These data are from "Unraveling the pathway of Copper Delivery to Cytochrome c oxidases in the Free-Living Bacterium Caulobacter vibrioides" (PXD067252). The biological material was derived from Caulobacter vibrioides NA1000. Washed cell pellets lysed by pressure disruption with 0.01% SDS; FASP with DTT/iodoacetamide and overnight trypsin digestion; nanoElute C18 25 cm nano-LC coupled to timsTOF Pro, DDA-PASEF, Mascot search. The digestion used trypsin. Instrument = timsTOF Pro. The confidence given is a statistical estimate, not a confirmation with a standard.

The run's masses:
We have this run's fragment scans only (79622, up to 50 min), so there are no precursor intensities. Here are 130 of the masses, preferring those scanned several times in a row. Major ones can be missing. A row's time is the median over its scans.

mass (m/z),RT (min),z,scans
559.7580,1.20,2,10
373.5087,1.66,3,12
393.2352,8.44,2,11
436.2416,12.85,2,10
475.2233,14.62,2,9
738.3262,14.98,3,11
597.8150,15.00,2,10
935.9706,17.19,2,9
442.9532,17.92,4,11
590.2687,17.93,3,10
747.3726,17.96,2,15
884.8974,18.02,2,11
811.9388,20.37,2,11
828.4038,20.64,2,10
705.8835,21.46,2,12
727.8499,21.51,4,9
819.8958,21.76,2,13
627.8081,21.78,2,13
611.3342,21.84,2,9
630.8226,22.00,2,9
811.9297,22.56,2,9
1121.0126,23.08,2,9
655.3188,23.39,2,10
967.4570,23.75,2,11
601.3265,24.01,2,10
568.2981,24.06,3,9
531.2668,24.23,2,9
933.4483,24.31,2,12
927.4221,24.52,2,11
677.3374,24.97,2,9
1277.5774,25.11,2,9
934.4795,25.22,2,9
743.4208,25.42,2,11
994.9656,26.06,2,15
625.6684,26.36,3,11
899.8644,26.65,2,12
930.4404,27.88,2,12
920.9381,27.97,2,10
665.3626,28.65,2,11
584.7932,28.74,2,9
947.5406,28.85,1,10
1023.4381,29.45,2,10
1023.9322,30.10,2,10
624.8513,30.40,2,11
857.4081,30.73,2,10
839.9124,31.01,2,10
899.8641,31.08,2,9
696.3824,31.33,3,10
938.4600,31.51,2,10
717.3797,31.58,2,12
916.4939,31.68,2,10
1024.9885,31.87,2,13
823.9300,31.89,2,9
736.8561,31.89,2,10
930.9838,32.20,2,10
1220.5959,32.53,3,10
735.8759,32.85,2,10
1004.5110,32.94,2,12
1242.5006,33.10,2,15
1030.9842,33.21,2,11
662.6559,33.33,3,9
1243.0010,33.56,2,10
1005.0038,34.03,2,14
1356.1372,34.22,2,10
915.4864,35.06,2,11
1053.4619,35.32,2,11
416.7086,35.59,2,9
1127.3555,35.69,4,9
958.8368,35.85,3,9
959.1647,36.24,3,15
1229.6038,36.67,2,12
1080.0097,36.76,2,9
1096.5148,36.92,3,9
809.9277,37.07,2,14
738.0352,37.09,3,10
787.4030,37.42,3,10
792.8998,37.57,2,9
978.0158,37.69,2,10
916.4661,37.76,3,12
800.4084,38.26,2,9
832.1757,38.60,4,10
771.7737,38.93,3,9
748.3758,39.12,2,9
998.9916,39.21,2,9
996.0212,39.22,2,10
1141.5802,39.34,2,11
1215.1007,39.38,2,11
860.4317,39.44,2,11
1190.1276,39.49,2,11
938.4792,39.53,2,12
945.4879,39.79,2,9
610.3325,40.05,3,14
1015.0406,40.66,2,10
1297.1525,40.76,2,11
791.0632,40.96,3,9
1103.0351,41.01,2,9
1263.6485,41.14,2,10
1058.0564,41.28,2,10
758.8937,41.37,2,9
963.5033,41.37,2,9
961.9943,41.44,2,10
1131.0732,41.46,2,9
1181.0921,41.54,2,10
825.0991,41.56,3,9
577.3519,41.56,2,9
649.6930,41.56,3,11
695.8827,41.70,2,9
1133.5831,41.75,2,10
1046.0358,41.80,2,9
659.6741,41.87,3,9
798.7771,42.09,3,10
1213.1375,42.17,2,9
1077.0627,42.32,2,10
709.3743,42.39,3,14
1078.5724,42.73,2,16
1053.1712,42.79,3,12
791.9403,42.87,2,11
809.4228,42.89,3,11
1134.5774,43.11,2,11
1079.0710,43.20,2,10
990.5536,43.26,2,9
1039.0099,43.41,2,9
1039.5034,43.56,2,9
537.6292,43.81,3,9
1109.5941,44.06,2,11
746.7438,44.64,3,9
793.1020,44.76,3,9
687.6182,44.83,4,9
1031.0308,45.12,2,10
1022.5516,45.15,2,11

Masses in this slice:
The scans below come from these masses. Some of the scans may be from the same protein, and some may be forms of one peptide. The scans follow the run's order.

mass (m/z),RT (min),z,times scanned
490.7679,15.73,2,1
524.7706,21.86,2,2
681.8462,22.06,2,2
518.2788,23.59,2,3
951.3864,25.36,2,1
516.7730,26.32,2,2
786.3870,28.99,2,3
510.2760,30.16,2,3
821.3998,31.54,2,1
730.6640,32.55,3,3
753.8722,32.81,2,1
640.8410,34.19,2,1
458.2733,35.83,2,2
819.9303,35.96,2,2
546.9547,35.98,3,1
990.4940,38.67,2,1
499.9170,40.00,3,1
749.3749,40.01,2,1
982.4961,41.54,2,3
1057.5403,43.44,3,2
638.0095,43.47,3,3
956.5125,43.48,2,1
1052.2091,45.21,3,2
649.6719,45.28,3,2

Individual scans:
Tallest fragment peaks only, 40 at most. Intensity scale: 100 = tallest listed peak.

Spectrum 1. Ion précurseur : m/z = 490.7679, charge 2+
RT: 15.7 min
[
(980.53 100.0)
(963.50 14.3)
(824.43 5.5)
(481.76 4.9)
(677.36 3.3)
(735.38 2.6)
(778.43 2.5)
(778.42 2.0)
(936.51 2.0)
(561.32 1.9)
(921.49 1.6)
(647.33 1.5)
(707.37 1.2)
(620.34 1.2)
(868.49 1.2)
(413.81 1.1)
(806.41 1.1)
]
Best candidate: RFGVTSSAR (0.90)
Assignments: 620.34 [y6], 677.36 [y7], 824.43 [y8], 561.32 [b5], 735.38 [b7], 806.41 [b8], 778.42 [a8], 980.53 [p]

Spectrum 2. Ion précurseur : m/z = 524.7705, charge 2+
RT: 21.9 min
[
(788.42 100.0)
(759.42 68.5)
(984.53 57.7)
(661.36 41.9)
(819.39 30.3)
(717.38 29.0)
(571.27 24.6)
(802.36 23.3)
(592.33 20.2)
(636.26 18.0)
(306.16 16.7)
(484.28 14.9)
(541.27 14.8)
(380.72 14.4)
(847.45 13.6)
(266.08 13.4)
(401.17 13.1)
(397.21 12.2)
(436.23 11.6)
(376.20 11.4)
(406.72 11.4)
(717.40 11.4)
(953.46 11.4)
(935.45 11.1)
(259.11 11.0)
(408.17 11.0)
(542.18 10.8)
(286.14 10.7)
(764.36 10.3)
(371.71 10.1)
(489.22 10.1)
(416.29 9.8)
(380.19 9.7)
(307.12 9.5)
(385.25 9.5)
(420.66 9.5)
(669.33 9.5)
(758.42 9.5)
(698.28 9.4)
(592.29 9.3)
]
Best candidate: LM(ox)AADDVVAK (0.90)
Assignments: 416.29 [y4], 717.38 [y7], 788.42 [y8], 935.45 [y9]

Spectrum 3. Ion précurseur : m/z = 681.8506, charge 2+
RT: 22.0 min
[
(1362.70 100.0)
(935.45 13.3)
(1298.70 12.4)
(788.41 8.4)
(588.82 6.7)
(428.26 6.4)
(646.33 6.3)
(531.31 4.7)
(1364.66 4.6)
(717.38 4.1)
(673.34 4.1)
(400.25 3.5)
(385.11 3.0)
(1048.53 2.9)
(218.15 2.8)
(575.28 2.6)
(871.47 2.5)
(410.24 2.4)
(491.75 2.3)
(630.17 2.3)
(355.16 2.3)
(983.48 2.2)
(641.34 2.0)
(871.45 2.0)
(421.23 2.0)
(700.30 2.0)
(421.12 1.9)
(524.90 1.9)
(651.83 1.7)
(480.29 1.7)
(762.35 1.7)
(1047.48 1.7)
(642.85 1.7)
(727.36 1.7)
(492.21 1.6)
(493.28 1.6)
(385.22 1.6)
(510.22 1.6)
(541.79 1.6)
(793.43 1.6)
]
Compared with scan 2, the neutral mass is about 314.16 Da heavier. Shared peaks include scan 2's y7, y8 and y9.
Best candidate: ADKLM(ox)AADDVVAK (0.99)
Assignments: 218.15 [y2], 531.31 [y5], 717.38 [y7], 788.41 [y8], 935.45 [y9], 1048.53 [y10], 588.82 [y11++], 428.26 [b4], 575.28 [b5], 646.33 [b6], 871.45 [y9-CH4SO], 410.24 [b4-H2O], 400.25 [a4], 673.34 [p-NH3++], 1362.70 [p]

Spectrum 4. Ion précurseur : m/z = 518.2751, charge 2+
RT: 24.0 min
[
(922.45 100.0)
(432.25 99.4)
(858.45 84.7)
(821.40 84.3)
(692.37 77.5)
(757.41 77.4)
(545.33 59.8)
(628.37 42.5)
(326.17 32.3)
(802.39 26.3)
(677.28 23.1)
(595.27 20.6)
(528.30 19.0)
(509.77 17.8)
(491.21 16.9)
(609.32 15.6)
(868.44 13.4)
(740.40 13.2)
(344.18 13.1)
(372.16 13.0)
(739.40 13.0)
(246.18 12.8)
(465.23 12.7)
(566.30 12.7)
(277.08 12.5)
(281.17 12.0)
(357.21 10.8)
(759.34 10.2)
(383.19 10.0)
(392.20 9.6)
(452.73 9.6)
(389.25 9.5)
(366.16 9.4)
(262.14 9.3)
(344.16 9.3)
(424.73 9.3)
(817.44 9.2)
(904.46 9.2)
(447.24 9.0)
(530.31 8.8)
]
Best candidate: LTEM(ox)IGEVK (0.99)
Assignments: 246.18 [y2], 432.25 [y4], 545.33 [y5], 692.37 [y6], 821.40 [y7], 922.45 [y8], 344.18 [b3], 491.21 [b4], 357.21 [y3-H2O], 528.30 [y5-NH3], 628.37 [y6-CH4SO], 757.41 [y7-CH4SO], 858.45 [y8-CH4SO], 904.46 [y8-H2O], 452.73 [y8-H2O++], 326.17 [b3-H2O], 277.08 [internal EM(ox)]

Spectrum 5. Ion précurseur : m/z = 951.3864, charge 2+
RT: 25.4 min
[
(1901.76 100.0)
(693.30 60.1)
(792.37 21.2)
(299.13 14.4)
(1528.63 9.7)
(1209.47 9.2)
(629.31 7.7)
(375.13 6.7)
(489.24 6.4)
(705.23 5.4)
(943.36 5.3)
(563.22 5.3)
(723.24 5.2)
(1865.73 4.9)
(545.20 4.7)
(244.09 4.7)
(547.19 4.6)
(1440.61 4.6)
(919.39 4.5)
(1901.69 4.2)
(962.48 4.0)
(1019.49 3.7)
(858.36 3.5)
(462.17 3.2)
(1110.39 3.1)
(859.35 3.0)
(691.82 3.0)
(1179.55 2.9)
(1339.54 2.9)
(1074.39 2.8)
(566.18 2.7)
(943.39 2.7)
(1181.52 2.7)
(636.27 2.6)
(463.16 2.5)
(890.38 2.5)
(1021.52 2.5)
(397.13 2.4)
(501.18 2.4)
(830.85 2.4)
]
Best candidate: DAGMSTC(cam)C(cam)GGIVGM(ox)GEQR (0.99)
Assignments: 489.24 [y4], 636.27 [y5], 693.30 [y6], 792.37 [y7], 962.48 [y9], 1019.49 [y10], 1339.54 [y12], 1440.61 [y13], 858.36 [y16++], 244.09 [b3], 375.13 [b4], 462.17 [b5], 563.22 [b6], 723.24 [b7], 1110.39 [b11], 1209.47 [b12], 545.20 [b6-H2O], 705.23 [b7-H2O], 919.39 [p-CH4SO++], 1901.76 [p]

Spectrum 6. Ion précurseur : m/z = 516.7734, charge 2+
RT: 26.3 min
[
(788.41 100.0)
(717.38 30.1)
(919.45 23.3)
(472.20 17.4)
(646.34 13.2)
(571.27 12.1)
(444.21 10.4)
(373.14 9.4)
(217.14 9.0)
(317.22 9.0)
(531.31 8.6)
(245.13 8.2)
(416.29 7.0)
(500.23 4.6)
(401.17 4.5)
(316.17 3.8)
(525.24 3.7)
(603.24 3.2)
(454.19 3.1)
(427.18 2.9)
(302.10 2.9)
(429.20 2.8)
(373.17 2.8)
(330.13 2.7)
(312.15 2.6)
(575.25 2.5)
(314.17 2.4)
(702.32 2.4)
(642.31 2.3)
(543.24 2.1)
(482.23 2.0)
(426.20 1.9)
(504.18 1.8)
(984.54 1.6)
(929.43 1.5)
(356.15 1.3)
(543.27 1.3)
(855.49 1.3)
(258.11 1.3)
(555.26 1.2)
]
Against scan 2, this peptide measures about 15.99 Da lighter. Recurring here: that scan's y4, y7 and y8. Moved by the same mass: scan 2's y9 to 919.45.
Best candidate: LMAADDVVAK (0.99)
Assignments: 317.22 [y3], 416.29 [y4], 531.31 [y5], 646.34 [y6], 717.38 [y7], 788.41 [y8], 919.45 [y9], 245.13 [b2], 316.17 [b3], 217.14 [a2], 258.11 [internal AAD], 302.10 [internal ADD], 314.17 [internal DVV], 330.13 [internal DDV], 373.14 [internal AADD], 401.17 [internal ADDV], 429.20 [internal DDVV]

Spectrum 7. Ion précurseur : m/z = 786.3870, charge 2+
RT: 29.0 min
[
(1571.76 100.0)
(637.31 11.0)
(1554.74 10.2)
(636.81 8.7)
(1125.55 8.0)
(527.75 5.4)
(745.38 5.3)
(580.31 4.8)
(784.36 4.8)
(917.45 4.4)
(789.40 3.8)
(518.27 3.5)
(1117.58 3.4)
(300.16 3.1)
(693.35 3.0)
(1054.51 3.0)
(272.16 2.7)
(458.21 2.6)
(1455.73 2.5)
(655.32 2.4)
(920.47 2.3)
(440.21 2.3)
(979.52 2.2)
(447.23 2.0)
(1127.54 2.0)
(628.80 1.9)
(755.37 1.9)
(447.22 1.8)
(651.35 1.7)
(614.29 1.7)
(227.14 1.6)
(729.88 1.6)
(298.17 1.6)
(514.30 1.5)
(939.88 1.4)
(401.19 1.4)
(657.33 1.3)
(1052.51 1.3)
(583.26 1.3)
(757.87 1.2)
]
Best candidate: DAIFAHEHALYER (0.99)
Assignments: 580.31 [y4], 651.35 [y5], 917.45 [y7], 1054.51 [y8], 527.75 [y8++], 1125.55 [y9], 636.81 [y10++], 693.35 [y11++], 300.16 [b3], 447.23 [b4], 518.27 [b5], 655.32 [b6], 784.36 [b7], 637.31 [b6-H2O], 272.16 [a3], 1571.76 [p]

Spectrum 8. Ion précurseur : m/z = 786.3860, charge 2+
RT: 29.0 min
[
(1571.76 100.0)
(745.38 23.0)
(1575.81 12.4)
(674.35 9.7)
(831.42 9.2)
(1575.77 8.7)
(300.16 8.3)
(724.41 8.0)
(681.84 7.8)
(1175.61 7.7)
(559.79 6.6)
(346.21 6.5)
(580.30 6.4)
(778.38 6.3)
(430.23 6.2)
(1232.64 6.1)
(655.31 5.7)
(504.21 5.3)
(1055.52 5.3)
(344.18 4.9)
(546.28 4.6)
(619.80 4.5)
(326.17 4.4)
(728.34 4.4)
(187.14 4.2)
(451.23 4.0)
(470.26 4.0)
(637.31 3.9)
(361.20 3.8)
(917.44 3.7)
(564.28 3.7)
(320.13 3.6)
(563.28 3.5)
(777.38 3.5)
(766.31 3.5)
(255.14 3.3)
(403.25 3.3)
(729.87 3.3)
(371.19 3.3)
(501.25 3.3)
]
Same precursor as scan 7 and at about the same time. Shared peaks include that scan's b3, b6, y4 and y7.
Best candidate: DAIFAHEHALYER (0.90)
Assignments: 580.30 [y4], 917.44 [y7], 300.16 [b3], 655.31 [b6], 637.31 [b6-H2O], 777.38 [p-H2O++]

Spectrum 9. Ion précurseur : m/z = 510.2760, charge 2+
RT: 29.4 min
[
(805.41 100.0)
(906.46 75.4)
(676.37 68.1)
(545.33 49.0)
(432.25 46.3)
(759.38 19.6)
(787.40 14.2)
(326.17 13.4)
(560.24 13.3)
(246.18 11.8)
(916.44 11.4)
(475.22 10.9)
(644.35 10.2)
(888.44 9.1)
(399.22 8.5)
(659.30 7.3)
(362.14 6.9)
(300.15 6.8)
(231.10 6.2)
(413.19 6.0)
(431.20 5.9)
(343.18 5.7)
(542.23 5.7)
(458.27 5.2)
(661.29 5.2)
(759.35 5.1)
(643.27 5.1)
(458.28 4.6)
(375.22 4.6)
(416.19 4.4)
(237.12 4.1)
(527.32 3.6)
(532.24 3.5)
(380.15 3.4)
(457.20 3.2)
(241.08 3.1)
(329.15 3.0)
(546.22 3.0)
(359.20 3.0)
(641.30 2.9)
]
Relative to scan 4, this peptide measures about 16.00 Da lighter. The peaks in common include scan 4's y2, y4 and y5. Shifted by that mass: scan 4's b4 to 475.22, y6 to 676.37, y7 to 805.41, y8 to 906.46.
Best candidate: LTEMIGEVK (0.99)
Assignments: 246.18 [y2], 375.22 [y3], 432.25 [y4], 545.33 [y5], 676.37 [y6], 805.41 [y7], 906.46 [y8], 475.22 [b4], 527.32 [y5-H2O], 787.40 [y7-H2O], 888.44 [y8-H2O], 326.17 [b3-H2O], 231.10 [internal TE], 300.15 [internal IGE], 362.14 [internal TEM], 399.22 [internal IGEV], 431.20 [internal EMIG]

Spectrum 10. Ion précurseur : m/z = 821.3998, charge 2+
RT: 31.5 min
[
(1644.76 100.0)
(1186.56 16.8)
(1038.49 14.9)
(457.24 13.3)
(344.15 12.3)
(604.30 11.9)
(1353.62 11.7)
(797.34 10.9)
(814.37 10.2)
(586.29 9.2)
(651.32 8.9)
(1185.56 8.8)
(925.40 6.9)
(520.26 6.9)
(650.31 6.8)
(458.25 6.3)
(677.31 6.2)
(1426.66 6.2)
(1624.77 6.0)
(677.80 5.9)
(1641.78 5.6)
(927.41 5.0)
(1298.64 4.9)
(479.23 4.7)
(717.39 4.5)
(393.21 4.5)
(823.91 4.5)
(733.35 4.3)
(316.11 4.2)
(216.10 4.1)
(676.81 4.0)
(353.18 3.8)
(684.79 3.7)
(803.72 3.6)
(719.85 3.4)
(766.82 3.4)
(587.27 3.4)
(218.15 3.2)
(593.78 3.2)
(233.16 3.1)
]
Best candidate: NTQLFLQM(ox)ESGTTR (0.99)
Assignments: 650.31 [y6], 797.34 [y7], 925.40 [y8], 1038.49 [y9], 1185.56 [y10], 1298.64 [y11], 216.10 [b2], 344.15 [b3], 457.24 [b4], 604.30 [b5], 717.39 [b6], 733.35 [y7-CH4SO], 586.29 [b5-H2O], 587.27 [b5-NH3], 1641.78 [p]

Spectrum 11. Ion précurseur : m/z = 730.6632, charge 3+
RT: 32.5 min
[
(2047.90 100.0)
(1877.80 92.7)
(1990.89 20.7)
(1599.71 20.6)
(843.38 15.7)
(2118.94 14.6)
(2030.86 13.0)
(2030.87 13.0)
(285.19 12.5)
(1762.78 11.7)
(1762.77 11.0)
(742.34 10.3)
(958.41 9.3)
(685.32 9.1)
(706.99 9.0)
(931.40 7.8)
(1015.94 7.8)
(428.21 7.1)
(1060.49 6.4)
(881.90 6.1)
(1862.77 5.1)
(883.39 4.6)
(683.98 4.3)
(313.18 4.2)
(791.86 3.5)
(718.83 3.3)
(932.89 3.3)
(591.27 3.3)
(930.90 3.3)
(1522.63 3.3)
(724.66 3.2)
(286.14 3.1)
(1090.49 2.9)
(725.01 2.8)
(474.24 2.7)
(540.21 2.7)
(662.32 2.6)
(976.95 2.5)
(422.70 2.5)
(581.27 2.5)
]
Best candidate: AAGLDYYNHNLDTGPDYYK (0.99)
Assignments: 685.32 [y5], 742.34 [y6], 843.38 [y7], 958.41 [y8], 718.83 [y12++], 1599.71 [y13], 1762.77 [y14], 881.90 [y14++], 1877.80 [y15], 1990.89 [y16], 2047.90 [y17], 2118.94 [y18], 706.99 [y18+++], 313.18 [b4], 428.21 [b5], 591.27 [b6], 930.90 [y15-NH3++], 2030.87 [y17-NH3], 1015.94 [y17-NH3++], 1862.77 [b17-H2O], 285.19 [a4], 724.66 [p-H2O+++]

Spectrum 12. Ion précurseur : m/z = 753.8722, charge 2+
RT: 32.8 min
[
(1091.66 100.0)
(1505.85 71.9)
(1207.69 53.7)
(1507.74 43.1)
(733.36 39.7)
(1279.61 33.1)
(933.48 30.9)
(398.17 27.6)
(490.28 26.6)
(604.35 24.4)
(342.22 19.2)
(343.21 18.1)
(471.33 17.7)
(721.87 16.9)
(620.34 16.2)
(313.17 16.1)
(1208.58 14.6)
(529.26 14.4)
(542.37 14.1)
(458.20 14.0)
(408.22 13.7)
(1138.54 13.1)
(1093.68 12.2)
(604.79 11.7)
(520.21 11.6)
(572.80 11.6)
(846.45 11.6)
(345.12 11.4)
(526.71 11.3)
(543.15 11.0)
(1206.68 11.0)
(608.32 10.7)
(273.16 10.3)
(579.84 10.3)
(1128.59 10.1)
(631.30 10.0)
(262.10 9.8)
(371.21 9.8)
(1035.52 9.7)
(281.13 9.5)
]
Best candidate: AGVAAGM(ox)SIDQFAPR (0.99)
Assignments: 343.21 [y3], 490.28 [y4], 733.36 [y6], 846.45 [y7], 933.48 [y8], 1208.58 [y11], 604.79 [y11++], 1279.61 [y12], 631.30 [y12-H2O++]

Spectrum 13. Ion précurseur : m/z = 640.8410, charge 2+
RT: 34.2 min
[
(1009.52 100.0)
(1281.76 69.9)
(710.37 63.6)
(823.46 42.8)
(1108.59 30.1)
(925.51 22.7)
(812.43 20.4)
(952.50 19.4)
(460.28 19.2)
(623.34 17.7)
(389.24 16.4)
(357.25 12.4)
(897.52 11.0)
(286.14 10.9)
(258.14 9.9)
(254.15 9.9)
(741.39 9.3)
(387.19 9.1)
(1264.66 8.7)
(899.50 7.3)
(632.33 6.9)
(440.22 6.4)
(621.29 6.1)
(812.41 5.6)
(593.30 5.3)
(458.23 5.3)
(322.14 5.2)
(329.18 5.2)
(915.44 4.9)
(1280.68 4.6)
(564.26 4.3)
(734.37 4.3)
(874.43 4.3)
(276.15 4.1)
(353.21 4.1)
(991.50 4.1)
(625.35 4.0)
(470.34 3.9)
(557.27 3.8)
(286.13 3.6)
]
Best candidate: ATVGEISYALEK (0.99)
Assignments: 276.15 [y2], 389.24 [y3], 460.28 [y4], 623.34 [y5], 710.37 [y6], 823.46 [y7], 952.50 [y8], 1009.52 [y9], 1108.59 [y10], 329.18 [b4], 458.23 [b5], 258.14 [y2-H2O], 991.50 [y9-H2O], 254.15 [b3-H2O], 440.22 [b5-H2O], 874.43 [b9-H2O], 632.33 [p-NH3++], 1280.68 [p], 286.14 [internal VGE], 322.14 [internal SYA], 387.19 [internal TVGE]

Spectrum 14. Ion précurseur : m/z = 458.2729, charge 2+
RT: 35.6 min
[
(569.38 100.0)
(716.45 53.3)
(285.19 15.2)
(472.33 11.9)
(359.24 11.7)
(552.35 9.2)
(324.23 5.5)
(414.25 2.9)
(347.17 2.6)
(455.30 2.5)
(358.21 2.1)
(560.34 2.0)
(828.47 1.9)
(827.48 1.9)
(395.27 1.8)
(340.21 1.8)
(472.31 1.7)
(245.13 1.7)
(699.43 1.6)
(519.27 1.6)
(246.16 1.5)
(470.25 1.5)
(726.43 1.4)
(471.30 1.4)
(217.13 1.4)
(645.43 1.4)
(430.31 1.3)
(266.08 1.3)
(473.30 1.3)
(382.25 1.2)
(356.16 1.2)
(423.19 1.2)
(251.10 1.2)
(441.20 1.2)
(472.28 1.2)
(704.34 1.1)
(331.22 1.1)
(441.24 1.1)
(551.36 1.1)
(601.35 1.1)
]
Best candidate: AQFPILAR (0.99)
Assignments: 246.16 [y2], 359.24 [y3], 472.33 [y4], 569.38 [y5], 285.19 [y5++], 716.45 [y6], 347.17 [b3], 455.30 [y4-NH3], 552.35 [y5-NH3], 699.43 [y6-NH3], 827.48 [y7-NH3], 217.13 [internal FP-CO], 245.13 [internal FP], 324.23 [internal PIL], 358.21 [internal FPI], 395.27 [internal PILA], 471.30 [internal FPIL]

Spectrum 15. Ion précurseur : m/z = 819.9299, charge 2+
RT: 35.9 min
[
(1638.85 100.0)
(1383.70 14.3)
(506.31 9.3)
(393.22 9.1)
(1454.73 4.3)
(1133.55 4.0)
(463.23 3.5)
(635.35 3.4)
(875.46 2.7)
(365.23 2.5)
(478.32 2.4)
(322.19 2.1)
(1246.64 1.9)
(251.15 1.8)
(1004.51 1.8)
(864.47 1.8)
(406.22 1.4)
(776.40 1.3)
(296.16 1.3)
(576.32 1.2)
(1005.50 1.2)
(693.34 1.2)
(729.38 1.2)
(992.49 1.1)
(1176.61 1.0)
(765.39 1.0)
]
Best candidate: ALAHIEEVEALGGMAK (0.99)
Assignments: 406.22 [y4], 463.23 [y5], 576.32 [y6], 776.40 [y8], 875.46 [y9], 1004.51 [y10], 1133.55 [y11], 1246.64 [y12], 1383.70 [y13], 1454.73 [y14], 393.22 [b4], 506.31 [b5], 635.35 [b6], 992.49 [b9], 1176.61 [b11], 365.23 [a4], 1638.85 [p], 322.19 [internal LAH]

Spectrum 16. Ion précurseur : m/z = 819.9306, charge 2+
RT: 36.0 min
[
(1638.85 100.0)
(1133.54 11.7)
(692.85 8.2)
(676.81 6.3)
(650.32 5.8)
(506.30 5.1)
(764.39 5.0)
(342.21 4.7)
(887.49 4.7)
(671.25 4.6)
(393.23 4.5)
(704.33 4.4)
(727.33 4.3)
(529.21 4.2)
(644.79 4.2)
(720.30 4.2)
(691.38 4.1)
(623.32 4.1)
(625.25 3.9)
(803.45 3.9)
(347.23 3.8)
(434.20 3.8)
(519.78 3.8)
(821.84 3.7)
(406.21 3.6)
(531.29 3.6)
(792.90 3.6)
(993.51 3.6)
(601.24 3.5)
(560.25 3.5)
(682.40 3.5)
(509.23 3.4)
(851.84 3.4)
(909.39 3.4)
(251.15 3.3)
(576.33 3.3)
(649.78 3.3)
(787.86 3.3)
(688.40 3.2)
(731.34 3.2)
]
The same precursor as scan 15 and at about the same time. Recurring here: scan 15's b4, b5, y4, y6 and y11.
Best candidate: ALAHIEEVEALGGMAK (0.90)
Assignments: 406.21 [y4], 576.33 [y6], 1133.54 [y11], 393.23 [b4], 506.30 [b5], 764.39 [b7], 1638.85 [p]

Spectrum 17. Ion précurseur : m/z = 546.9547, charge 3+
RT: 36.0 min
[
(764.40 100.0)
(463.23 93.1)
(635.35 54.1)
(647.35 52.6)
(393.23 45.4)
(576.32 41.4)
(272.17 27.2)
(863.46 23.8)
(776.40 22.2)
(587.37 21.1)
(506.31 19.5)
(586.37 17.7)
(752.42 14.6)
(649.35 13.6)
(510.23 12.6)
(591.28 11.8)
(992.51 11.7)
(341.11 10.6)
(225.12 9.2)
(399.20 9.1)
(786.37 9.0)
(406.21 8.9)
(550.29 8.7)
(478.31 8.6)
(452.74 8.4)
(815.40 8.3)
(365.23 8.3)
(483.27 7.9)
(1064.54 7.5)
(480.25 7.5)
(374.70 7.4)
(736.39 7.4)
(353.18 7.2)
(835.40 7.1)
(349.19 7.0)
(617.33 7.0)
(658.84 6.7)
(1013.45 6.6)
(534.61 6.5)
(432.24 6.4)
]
The same neutral mass as scan 15, in a different charge state and at about the same time. Recurring here: scan 15's b4, b5, b6, y4, y5, y6 and y8.
Best candidate: ALAHIEEVEALGGMAK (0.99)
Assignments: 349.19 [y3], 406.21 [y4], 463.23 [y5], 576.32 [y6], 647.35 [y7], 776.40 [y8], 393.23 [b4], 506.31 [b5], 635.35 [b6], 764.40 [b7], 863.46 [b8], 432.24 [b8++], 992.51 [b9], 617.33 [b12++], 365.23 [a4], 478.31 [a5]

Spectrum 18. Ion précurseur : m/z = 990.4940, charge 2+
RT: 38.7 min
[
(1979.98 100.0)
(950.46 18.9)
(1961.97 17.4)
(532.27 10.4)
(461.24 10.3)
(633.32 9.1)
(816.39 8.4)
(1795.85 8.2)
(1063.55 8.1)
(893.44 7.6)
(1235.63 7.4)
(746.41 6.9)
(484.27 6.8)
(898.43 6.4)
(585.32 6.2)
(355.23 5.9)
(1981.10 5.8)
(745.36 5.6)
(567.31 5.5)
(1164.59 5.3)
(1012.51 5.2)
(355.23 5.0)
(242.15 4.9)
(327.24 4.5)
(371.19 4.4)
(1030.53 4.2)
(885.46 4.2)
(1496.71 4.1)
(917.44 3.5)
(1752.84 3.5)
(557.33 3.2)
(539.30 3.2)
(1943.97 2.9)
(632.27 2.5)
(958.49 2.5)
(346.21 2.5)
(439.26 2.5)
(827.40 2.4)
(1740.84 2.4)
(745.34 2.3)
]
Best candidate: ALGLETC(cam)ATLGM(ox)LTADQAK (0.99)
Assignments: 346.21 [y3], 461.24 [y4], 532.27 [y5], 633.32 [y6], 746.41 [y7], 893.44 [y8], 950.46 [y9], 1063.55 [y10], 1164.59 [y11], 1235.63 [y12], 1496.71 [y14], 1795.85 [y17], 898.43 [y17++], 242.15 [b3], 355.23 [b4], 484.27 [b5], 585.32 [b6], 745.36 [b7], 816.39 [b8], 917.44 [b9], 1030.53 [b10], 567.31 [b6-H2O], 1012.51 [b10-H2O], 327.24 [a4], 557.33 [a6], 958.49 [p-CH4SO++], 1979.98 [p]

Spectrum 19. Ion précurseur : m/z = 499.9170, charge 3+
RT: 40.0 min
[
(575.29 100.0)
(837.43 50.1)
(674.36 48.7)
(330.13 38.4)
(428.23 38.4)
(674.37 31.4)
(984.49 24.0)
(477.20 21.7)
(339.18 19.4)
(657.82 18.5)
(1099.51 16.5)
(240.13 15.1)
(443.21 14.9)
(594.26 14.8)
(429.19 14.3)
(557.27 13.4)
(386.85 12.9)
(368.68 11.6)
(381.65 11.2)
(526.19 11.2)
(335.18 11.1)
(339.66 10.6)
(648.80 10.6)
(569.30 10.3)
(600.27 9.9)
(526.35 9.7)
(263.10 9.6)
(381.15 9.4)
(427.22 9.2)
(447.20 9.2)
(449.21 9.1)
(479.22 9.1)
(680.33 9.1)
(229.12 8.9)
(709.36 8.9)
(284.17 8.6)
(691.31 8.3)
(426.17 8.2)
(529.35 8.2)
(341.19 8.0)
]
Best candidate: ALDVDFYVFSGHK (0.99)
Assignments: 284.17 [y2], 341.19 [y3], 428.23 [y4], 575.29 [y5], 674.36 [y6], 837.43 [y7], 984.49 [y8], 1099.51 [y9], 557.27 [y5-H2O], 648.80 [y11-NH3++], 229.12 [internal LD], 263.10 [internal DF], 330.13 [internal DVD], 443.21 [internal LDVD], 477.20 [internal DVDF]

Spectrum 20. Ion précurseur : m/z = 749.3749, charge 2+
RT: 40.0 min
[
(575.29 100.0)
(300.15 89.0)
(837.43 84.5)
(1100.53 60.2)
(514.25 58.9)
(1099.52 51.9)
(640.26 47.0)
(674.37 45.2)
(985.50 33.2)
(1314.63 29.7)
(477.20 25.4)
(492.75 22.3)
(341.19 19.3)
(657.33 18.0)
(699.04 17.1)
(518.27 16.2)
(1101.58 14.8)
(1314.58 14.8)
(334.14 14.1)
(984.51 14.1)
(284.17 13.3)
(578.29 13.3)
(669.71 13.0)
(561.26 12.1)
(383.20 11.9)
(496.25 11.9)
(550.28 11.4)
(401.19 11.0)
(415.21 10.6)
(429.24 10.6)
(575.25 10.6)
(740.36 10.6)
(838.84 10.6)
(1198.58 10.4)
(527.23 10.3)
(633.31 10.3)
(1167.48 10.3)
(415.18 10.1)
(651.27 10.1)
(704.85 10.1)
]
Same neutral mass as scan 19, in a different charge state and at about the same time. Recurring here: that scan's y2, y3, y5, y6, y7 and y9.
Best candidate: ALDVDFYVFSGHK (0.99)
Assignments: 284.17 [y2], 341.19 [y3], 575.29 [y5], 674.37 [y6], 837.43 [y7], 984.51 [y8], 492.75 [y8++], 1099.52 [y9], 1198.58 [y10], 300.15 [b3], 514.25 [b5], 657.33 [y6-NH3], 704.85 [y12-H2O++], 496.25 [b5-H2O], 740.36 [p-H2O++], 477.20 [internal DVDF], 1100.53 [y9 13C]

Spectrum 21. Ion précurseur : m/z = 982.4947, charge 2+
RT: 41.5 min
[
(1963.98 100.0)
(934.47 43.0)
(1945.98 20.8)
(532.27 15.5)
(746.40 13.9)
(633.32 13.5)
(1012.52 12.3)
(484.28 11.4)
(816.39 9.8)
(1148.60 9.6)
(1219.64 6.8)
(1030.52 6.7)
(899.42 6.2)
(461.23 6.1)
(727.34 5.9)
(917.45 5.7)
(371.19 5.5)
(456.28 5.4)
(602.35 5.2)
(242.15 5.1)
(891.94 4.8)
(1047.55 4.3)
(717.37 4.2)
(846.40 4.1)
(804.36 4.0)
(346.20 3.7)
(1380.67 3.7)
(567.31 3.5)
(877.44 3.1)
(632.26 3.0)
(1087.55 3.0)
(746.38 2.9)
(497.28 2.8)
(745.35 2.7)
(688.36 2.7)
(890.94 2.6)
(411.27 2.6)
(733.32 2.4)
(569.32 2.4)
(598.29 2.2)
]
Compared with scan 18, this peptide measures about 16.00 Da lighter. Shared peaks include that scan's b8, b9, b10, y3, y4, y5, y6 and y7. Shifted by that mass: scan 18's y8 to 877.44, y9 to 934.47, y10 to 1047.55, y11 to 1148.60, y12 to 1219.64.
Best candidate: ALGLETC(cam)ATLGMLTADQAK (0.98)
Assignments: 346.20 [y3], 461.23 [y4], 532.27 [y5], 633.32 [y6], 746.40 [y7], 877.44 [y8], 934.47 [y9], 1047.55 [y10], 1148.60 [y11], 1219.64 [y12], 242.15 [b3], 484.28 [b5], 745.35 [b7], 816.39 [b8], 917.45 [b9], 1030.52 [b10], 1087.55 [b11], 567.31 [b6-H2O], 727.34 [b7-H2O], 899.42 [b9-H2O], 1012.52 [b10-H2O], 456.28 [a5], 1963.98 [p]

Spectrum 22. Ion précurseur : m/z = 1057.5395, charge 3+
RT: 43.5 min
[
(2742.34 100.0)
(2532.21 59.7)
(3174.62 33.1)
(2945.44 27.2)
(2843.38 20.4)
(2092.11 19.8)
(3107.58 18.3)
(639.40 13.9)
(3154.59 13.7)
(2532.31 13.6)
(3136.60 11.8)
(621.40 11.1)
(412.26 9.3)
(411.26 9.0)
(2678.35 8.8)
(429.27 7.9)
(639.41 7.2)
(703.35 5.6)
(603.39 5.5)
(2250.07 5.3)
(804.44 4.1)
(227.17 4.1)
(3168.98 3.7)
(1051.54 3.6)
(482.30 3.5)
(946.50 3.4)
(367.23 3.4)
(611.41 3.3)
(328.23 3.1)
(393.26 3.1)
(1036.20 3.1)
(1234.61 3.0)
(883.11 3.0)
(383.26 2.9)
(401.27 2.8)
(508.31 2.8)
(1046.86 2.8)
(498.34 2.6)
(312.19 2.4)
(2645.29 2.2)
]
Best candidate: LLTTPLPGQDEDSQLFQDLDLKPM(ox)GGAVR (0.90)
Assignments: 703.35 [y7], 2250.07 [y20], 2532.21 [y23], 2645.29 [y24], 2742.34 [y25], 2843.38 [y26], 227.17 [b2], 328.23 [b3], 429.27 [b4], 639.41 [b6], 2678.35 [y25-CH4SO], 411.26 [b4-H2O], 508.31 [b5-H2O], 621.40 [b6-H2O], 611.41 [a6], 1051.54 [p-H2O+++]

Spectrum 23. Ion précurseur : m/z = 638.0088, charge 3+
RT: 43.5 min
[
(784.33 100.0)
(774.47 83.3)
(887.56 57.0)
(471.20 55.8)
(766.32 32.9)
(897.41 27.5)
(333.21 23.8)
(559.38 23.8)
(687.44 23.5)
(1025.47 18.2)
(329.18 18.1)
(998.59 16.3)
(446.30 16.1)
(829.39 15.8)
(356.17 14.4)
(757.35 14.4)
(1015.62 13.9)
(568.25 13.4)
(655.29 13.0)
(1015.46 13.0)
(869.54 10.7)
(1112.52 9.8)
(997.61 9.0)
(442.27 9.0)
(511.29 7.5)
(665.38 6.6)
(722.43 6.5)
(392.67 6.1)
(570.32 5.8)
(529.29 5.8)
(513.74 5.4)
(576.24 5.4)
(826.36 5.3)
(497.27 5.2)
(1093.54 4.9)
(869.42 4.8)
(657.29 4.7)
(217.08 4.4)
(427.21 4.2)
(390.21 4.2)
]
Best candidate: AHFDPSEIQLSQLLSVK (0.99)
Assignments: 333.21 [y3], 446.30 [y4], 559.38 [y5], 687.44 [y6], 774.47 [y7], 887.56 [y8], 1015.62 [y9], 356.17 [b3], 471.20 [b4], 568.25 [b5], 655.29 [b6], 784.33 [b7], 392.67 [b7++], 897.41 [b8], 1025.47 [b9], 869.54 [y8-H2O], 997.61 [y9-H2O], 998.59 [y9-NH3], 766.32 [b7-H2O], 869.42 [a8], 217.08 [internal SE], 329.18 [internal QLS], 442.27 [internal IQLS]

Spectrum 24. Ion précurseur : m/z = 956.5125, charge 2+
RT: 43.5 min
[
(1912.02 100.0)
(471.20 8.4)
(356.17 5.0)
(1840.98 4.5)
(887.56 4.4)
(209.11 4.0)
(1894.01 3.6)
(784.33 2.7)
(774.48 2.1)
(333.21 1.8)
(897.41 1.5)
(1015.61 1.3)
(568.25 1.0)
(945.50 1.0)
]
The same neutral mass as scan 23, in a different charge state and at about the same time. Shared peaks include that scan's b4, b5, b7, b8, y3, y7, y8 and y9.
Best candidate: AHFDPSEIQLSQLLSVK (0.99)
Assignments: 333.21 [y3], 774.48 [y7], 887.56 [y8], 1015.61 [y9], 1840.98 [y16], 209.11 [b2], 356.17 [b3], 471.20 [b4], 568.25 [b5], 784.33 [b7], 897.41 [b8], 1912.02 [p]

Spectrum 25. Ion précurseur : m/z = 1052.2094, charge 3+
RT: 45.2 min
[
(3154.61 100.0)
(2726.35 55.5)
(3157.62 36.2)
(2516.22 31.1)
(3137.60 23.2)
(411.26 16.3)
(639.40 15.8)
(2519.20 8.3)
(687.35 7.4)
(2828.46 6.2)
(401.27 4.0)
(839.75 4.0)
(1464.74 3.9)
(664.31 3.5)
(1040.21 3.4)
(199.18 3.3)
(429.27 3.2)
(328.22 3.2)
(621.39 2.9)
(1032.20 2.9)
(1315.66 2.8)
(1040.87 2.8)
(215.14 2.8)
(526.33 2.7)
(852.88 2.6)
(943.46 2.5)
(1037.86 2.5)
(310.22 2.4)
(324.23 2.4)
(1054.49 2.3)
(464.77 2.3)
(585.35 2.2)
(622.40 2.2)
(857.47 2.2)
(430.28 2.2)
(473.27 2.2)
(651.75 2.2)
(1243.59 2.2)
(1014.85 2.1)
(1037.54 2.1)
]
Against scan 22, the neutral mass is about 15.99 Da lighter. Shared peaks include that scan's b3, b4 and b6. Moved by the same mass: scan 22's y7 to 687.35, y23 to 2516.22, y25 to 2726.35.
Best candidate: LLTTPLPGQDEDSQLFQDLDLKPMGGAVR (0.90)
Assignments: 687.35 [y7], 464.77 [y9++], 2516.22 [y23], 2726.35 [y25], 1464.74 [y27++], 328.22 [b3], 429.27 [b4], 526.33 [b5], 639.40 [b6], 310.22 [b3-H2O], 411.26 [b4-H2O], 621.39 [b6-H2O], 199.18 [a2], 401.27 [a4]

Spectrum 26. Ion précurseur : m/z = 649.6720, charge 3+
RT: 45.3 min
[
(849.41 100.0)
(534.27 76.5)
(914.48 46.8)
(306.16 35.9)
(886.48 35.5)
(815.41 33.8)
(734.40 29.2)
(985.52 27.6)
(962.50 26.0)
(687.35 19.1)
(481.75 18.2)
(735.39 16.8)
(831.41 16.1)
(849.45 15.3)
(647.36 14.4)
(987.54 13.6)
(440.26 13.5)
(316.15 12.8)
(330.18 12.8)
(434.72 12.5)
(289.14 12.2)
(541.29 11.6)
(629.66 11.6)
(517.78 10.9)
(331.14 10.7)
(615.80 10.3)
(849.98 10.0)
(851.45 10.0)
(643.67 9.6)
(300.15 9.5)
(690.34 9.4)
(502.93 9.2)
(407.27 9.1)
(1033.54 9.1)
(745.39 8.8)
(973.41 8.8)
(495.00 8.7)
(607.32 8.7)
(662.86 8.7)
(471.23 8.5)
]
Best candidate: VKGDVGMAGVAIDSILDMR (0.99)
Assignments: 306.16 [y2], 534.27 [y4], 647.36 [y5], 849.41 [y7], 962.50 [y8], 481.75 [y8++], 1033.54 [y9], 687.35 [b7], 815.41 [b9], 914.48 [b10], 985.52 [b11], 607.32 [b13++], 289.14 [y2-NH3], 831.41 [y7-H2O], 541.29 [b12-NH3++], 886.48 [a10], 643.67 [p-H2O+++]

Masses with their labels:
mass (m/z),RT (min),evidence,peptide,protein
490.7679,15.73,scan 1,RFGVTSSAR,Cysteine desulfurase (A0A0H3CAQ0)
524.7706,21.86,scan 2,LM(ox)AADDVVAK,bioB
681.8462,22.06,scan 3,ADKLM(ox)AADDVVAK,bioB
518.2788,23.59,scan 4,LTEM(ox)IGEVK,bioB
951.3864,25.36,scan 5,DAGMSTC(cam)C(cam)GGIVGM(ox)GEQR,bioB
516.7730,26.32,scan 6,LMAADDVVAK,bioB
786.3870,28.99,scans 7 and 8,DAIFAHEHALYER,Cysteine desulfurase (A0A0H3CAQ0)
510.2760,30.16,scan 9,LTEMIGEVK,bioB
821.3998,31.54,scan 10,NTQLFLQM(ox)ESGTTR,Methylmalonyl-CoA mutase (A0A0H3C9U4)
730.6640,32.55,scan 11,AAGLDYYNHNLDTGPDYYK,bioB
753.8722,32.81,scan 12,AGVAAGM(ox)SIDQFAPR,Methylmalonyl-CoA mutase (A0A0H3C9U4)
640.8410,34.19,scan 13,ATVGEISYALEK,Methylmalonyl-CoA mutase (A0A0H3C9U4)
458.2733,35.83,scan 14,AQFPILAR,Cysteine desulfurase (A0A0H3CAQ0)
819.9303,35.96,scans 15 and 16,ALAHIEEVEALGGMAK,Methylmalonyl-CoA mutase (A0A0H3C9U4)
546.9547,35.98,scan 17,ALAHIEEVEALGGMAK,Methylmalonyl-CoA mutase (A0A0H3C9U4)
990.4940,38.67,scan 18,ALGLETC(cam)ATLGM(ox)LTADQAK,bioB
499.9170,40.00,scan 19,ALDVDFYVFSGHK,Cysteine desulfurase (A0A0H3CAQ0)
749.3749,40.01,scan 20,ALDVDFYVFSGHK,Cysteine desulfurase (A0A0H3CAQ0)
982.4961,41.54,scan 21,ALGLETC(cam)ATLGMLTADQAK,bioB
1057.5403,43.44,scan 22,LLTTPLPGQDEDSQLFQDLDLKPM(ox)GGAVR,bioB
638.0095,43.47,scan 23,AHFDPSEIQLSQLLSVK,bioB
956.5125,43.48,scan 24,AHFDPSEIQLSQLLSVK,bioB
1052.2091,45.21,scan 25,LLTTPLPGQDEDSQLFQDLDLKPMGGAVR,bioB
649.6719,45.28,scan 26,VKGDVGMAGVAIDSILDMR,Methylmalonyl-CoA mutase (A0A0H3C9U4)

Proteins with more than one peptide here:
- Scans 1, 7, 8, 14, 19 and 20: 4 peptides of Cysteine desulfurase (CCNA_01936, A0A0H3CAQ0). These scans cover residues 14-21, 216-228, 301-313 and 373-381 of its 408 residues.
- Scans 2, 3, 4, 5, 6, 9, 11, 18, 21, 22, 23, 24 and 25: 8 peptides of Biotin synthase (bioB, B8H640). These scans cover residues 38-54, 77-89, 118-145, 149-167, 187-204 and 300-328 of its 341 residues.
- Scans 10, 12, 13, 15, 16, 17 and 26: 5 peptides of Methylmalonyl-CoA mutase (CCNA_02459, A0A0H3C9U4). These scans cover residues 120-138, 257-271, 374-387, 409-424 and 526-537 of its 714 residues.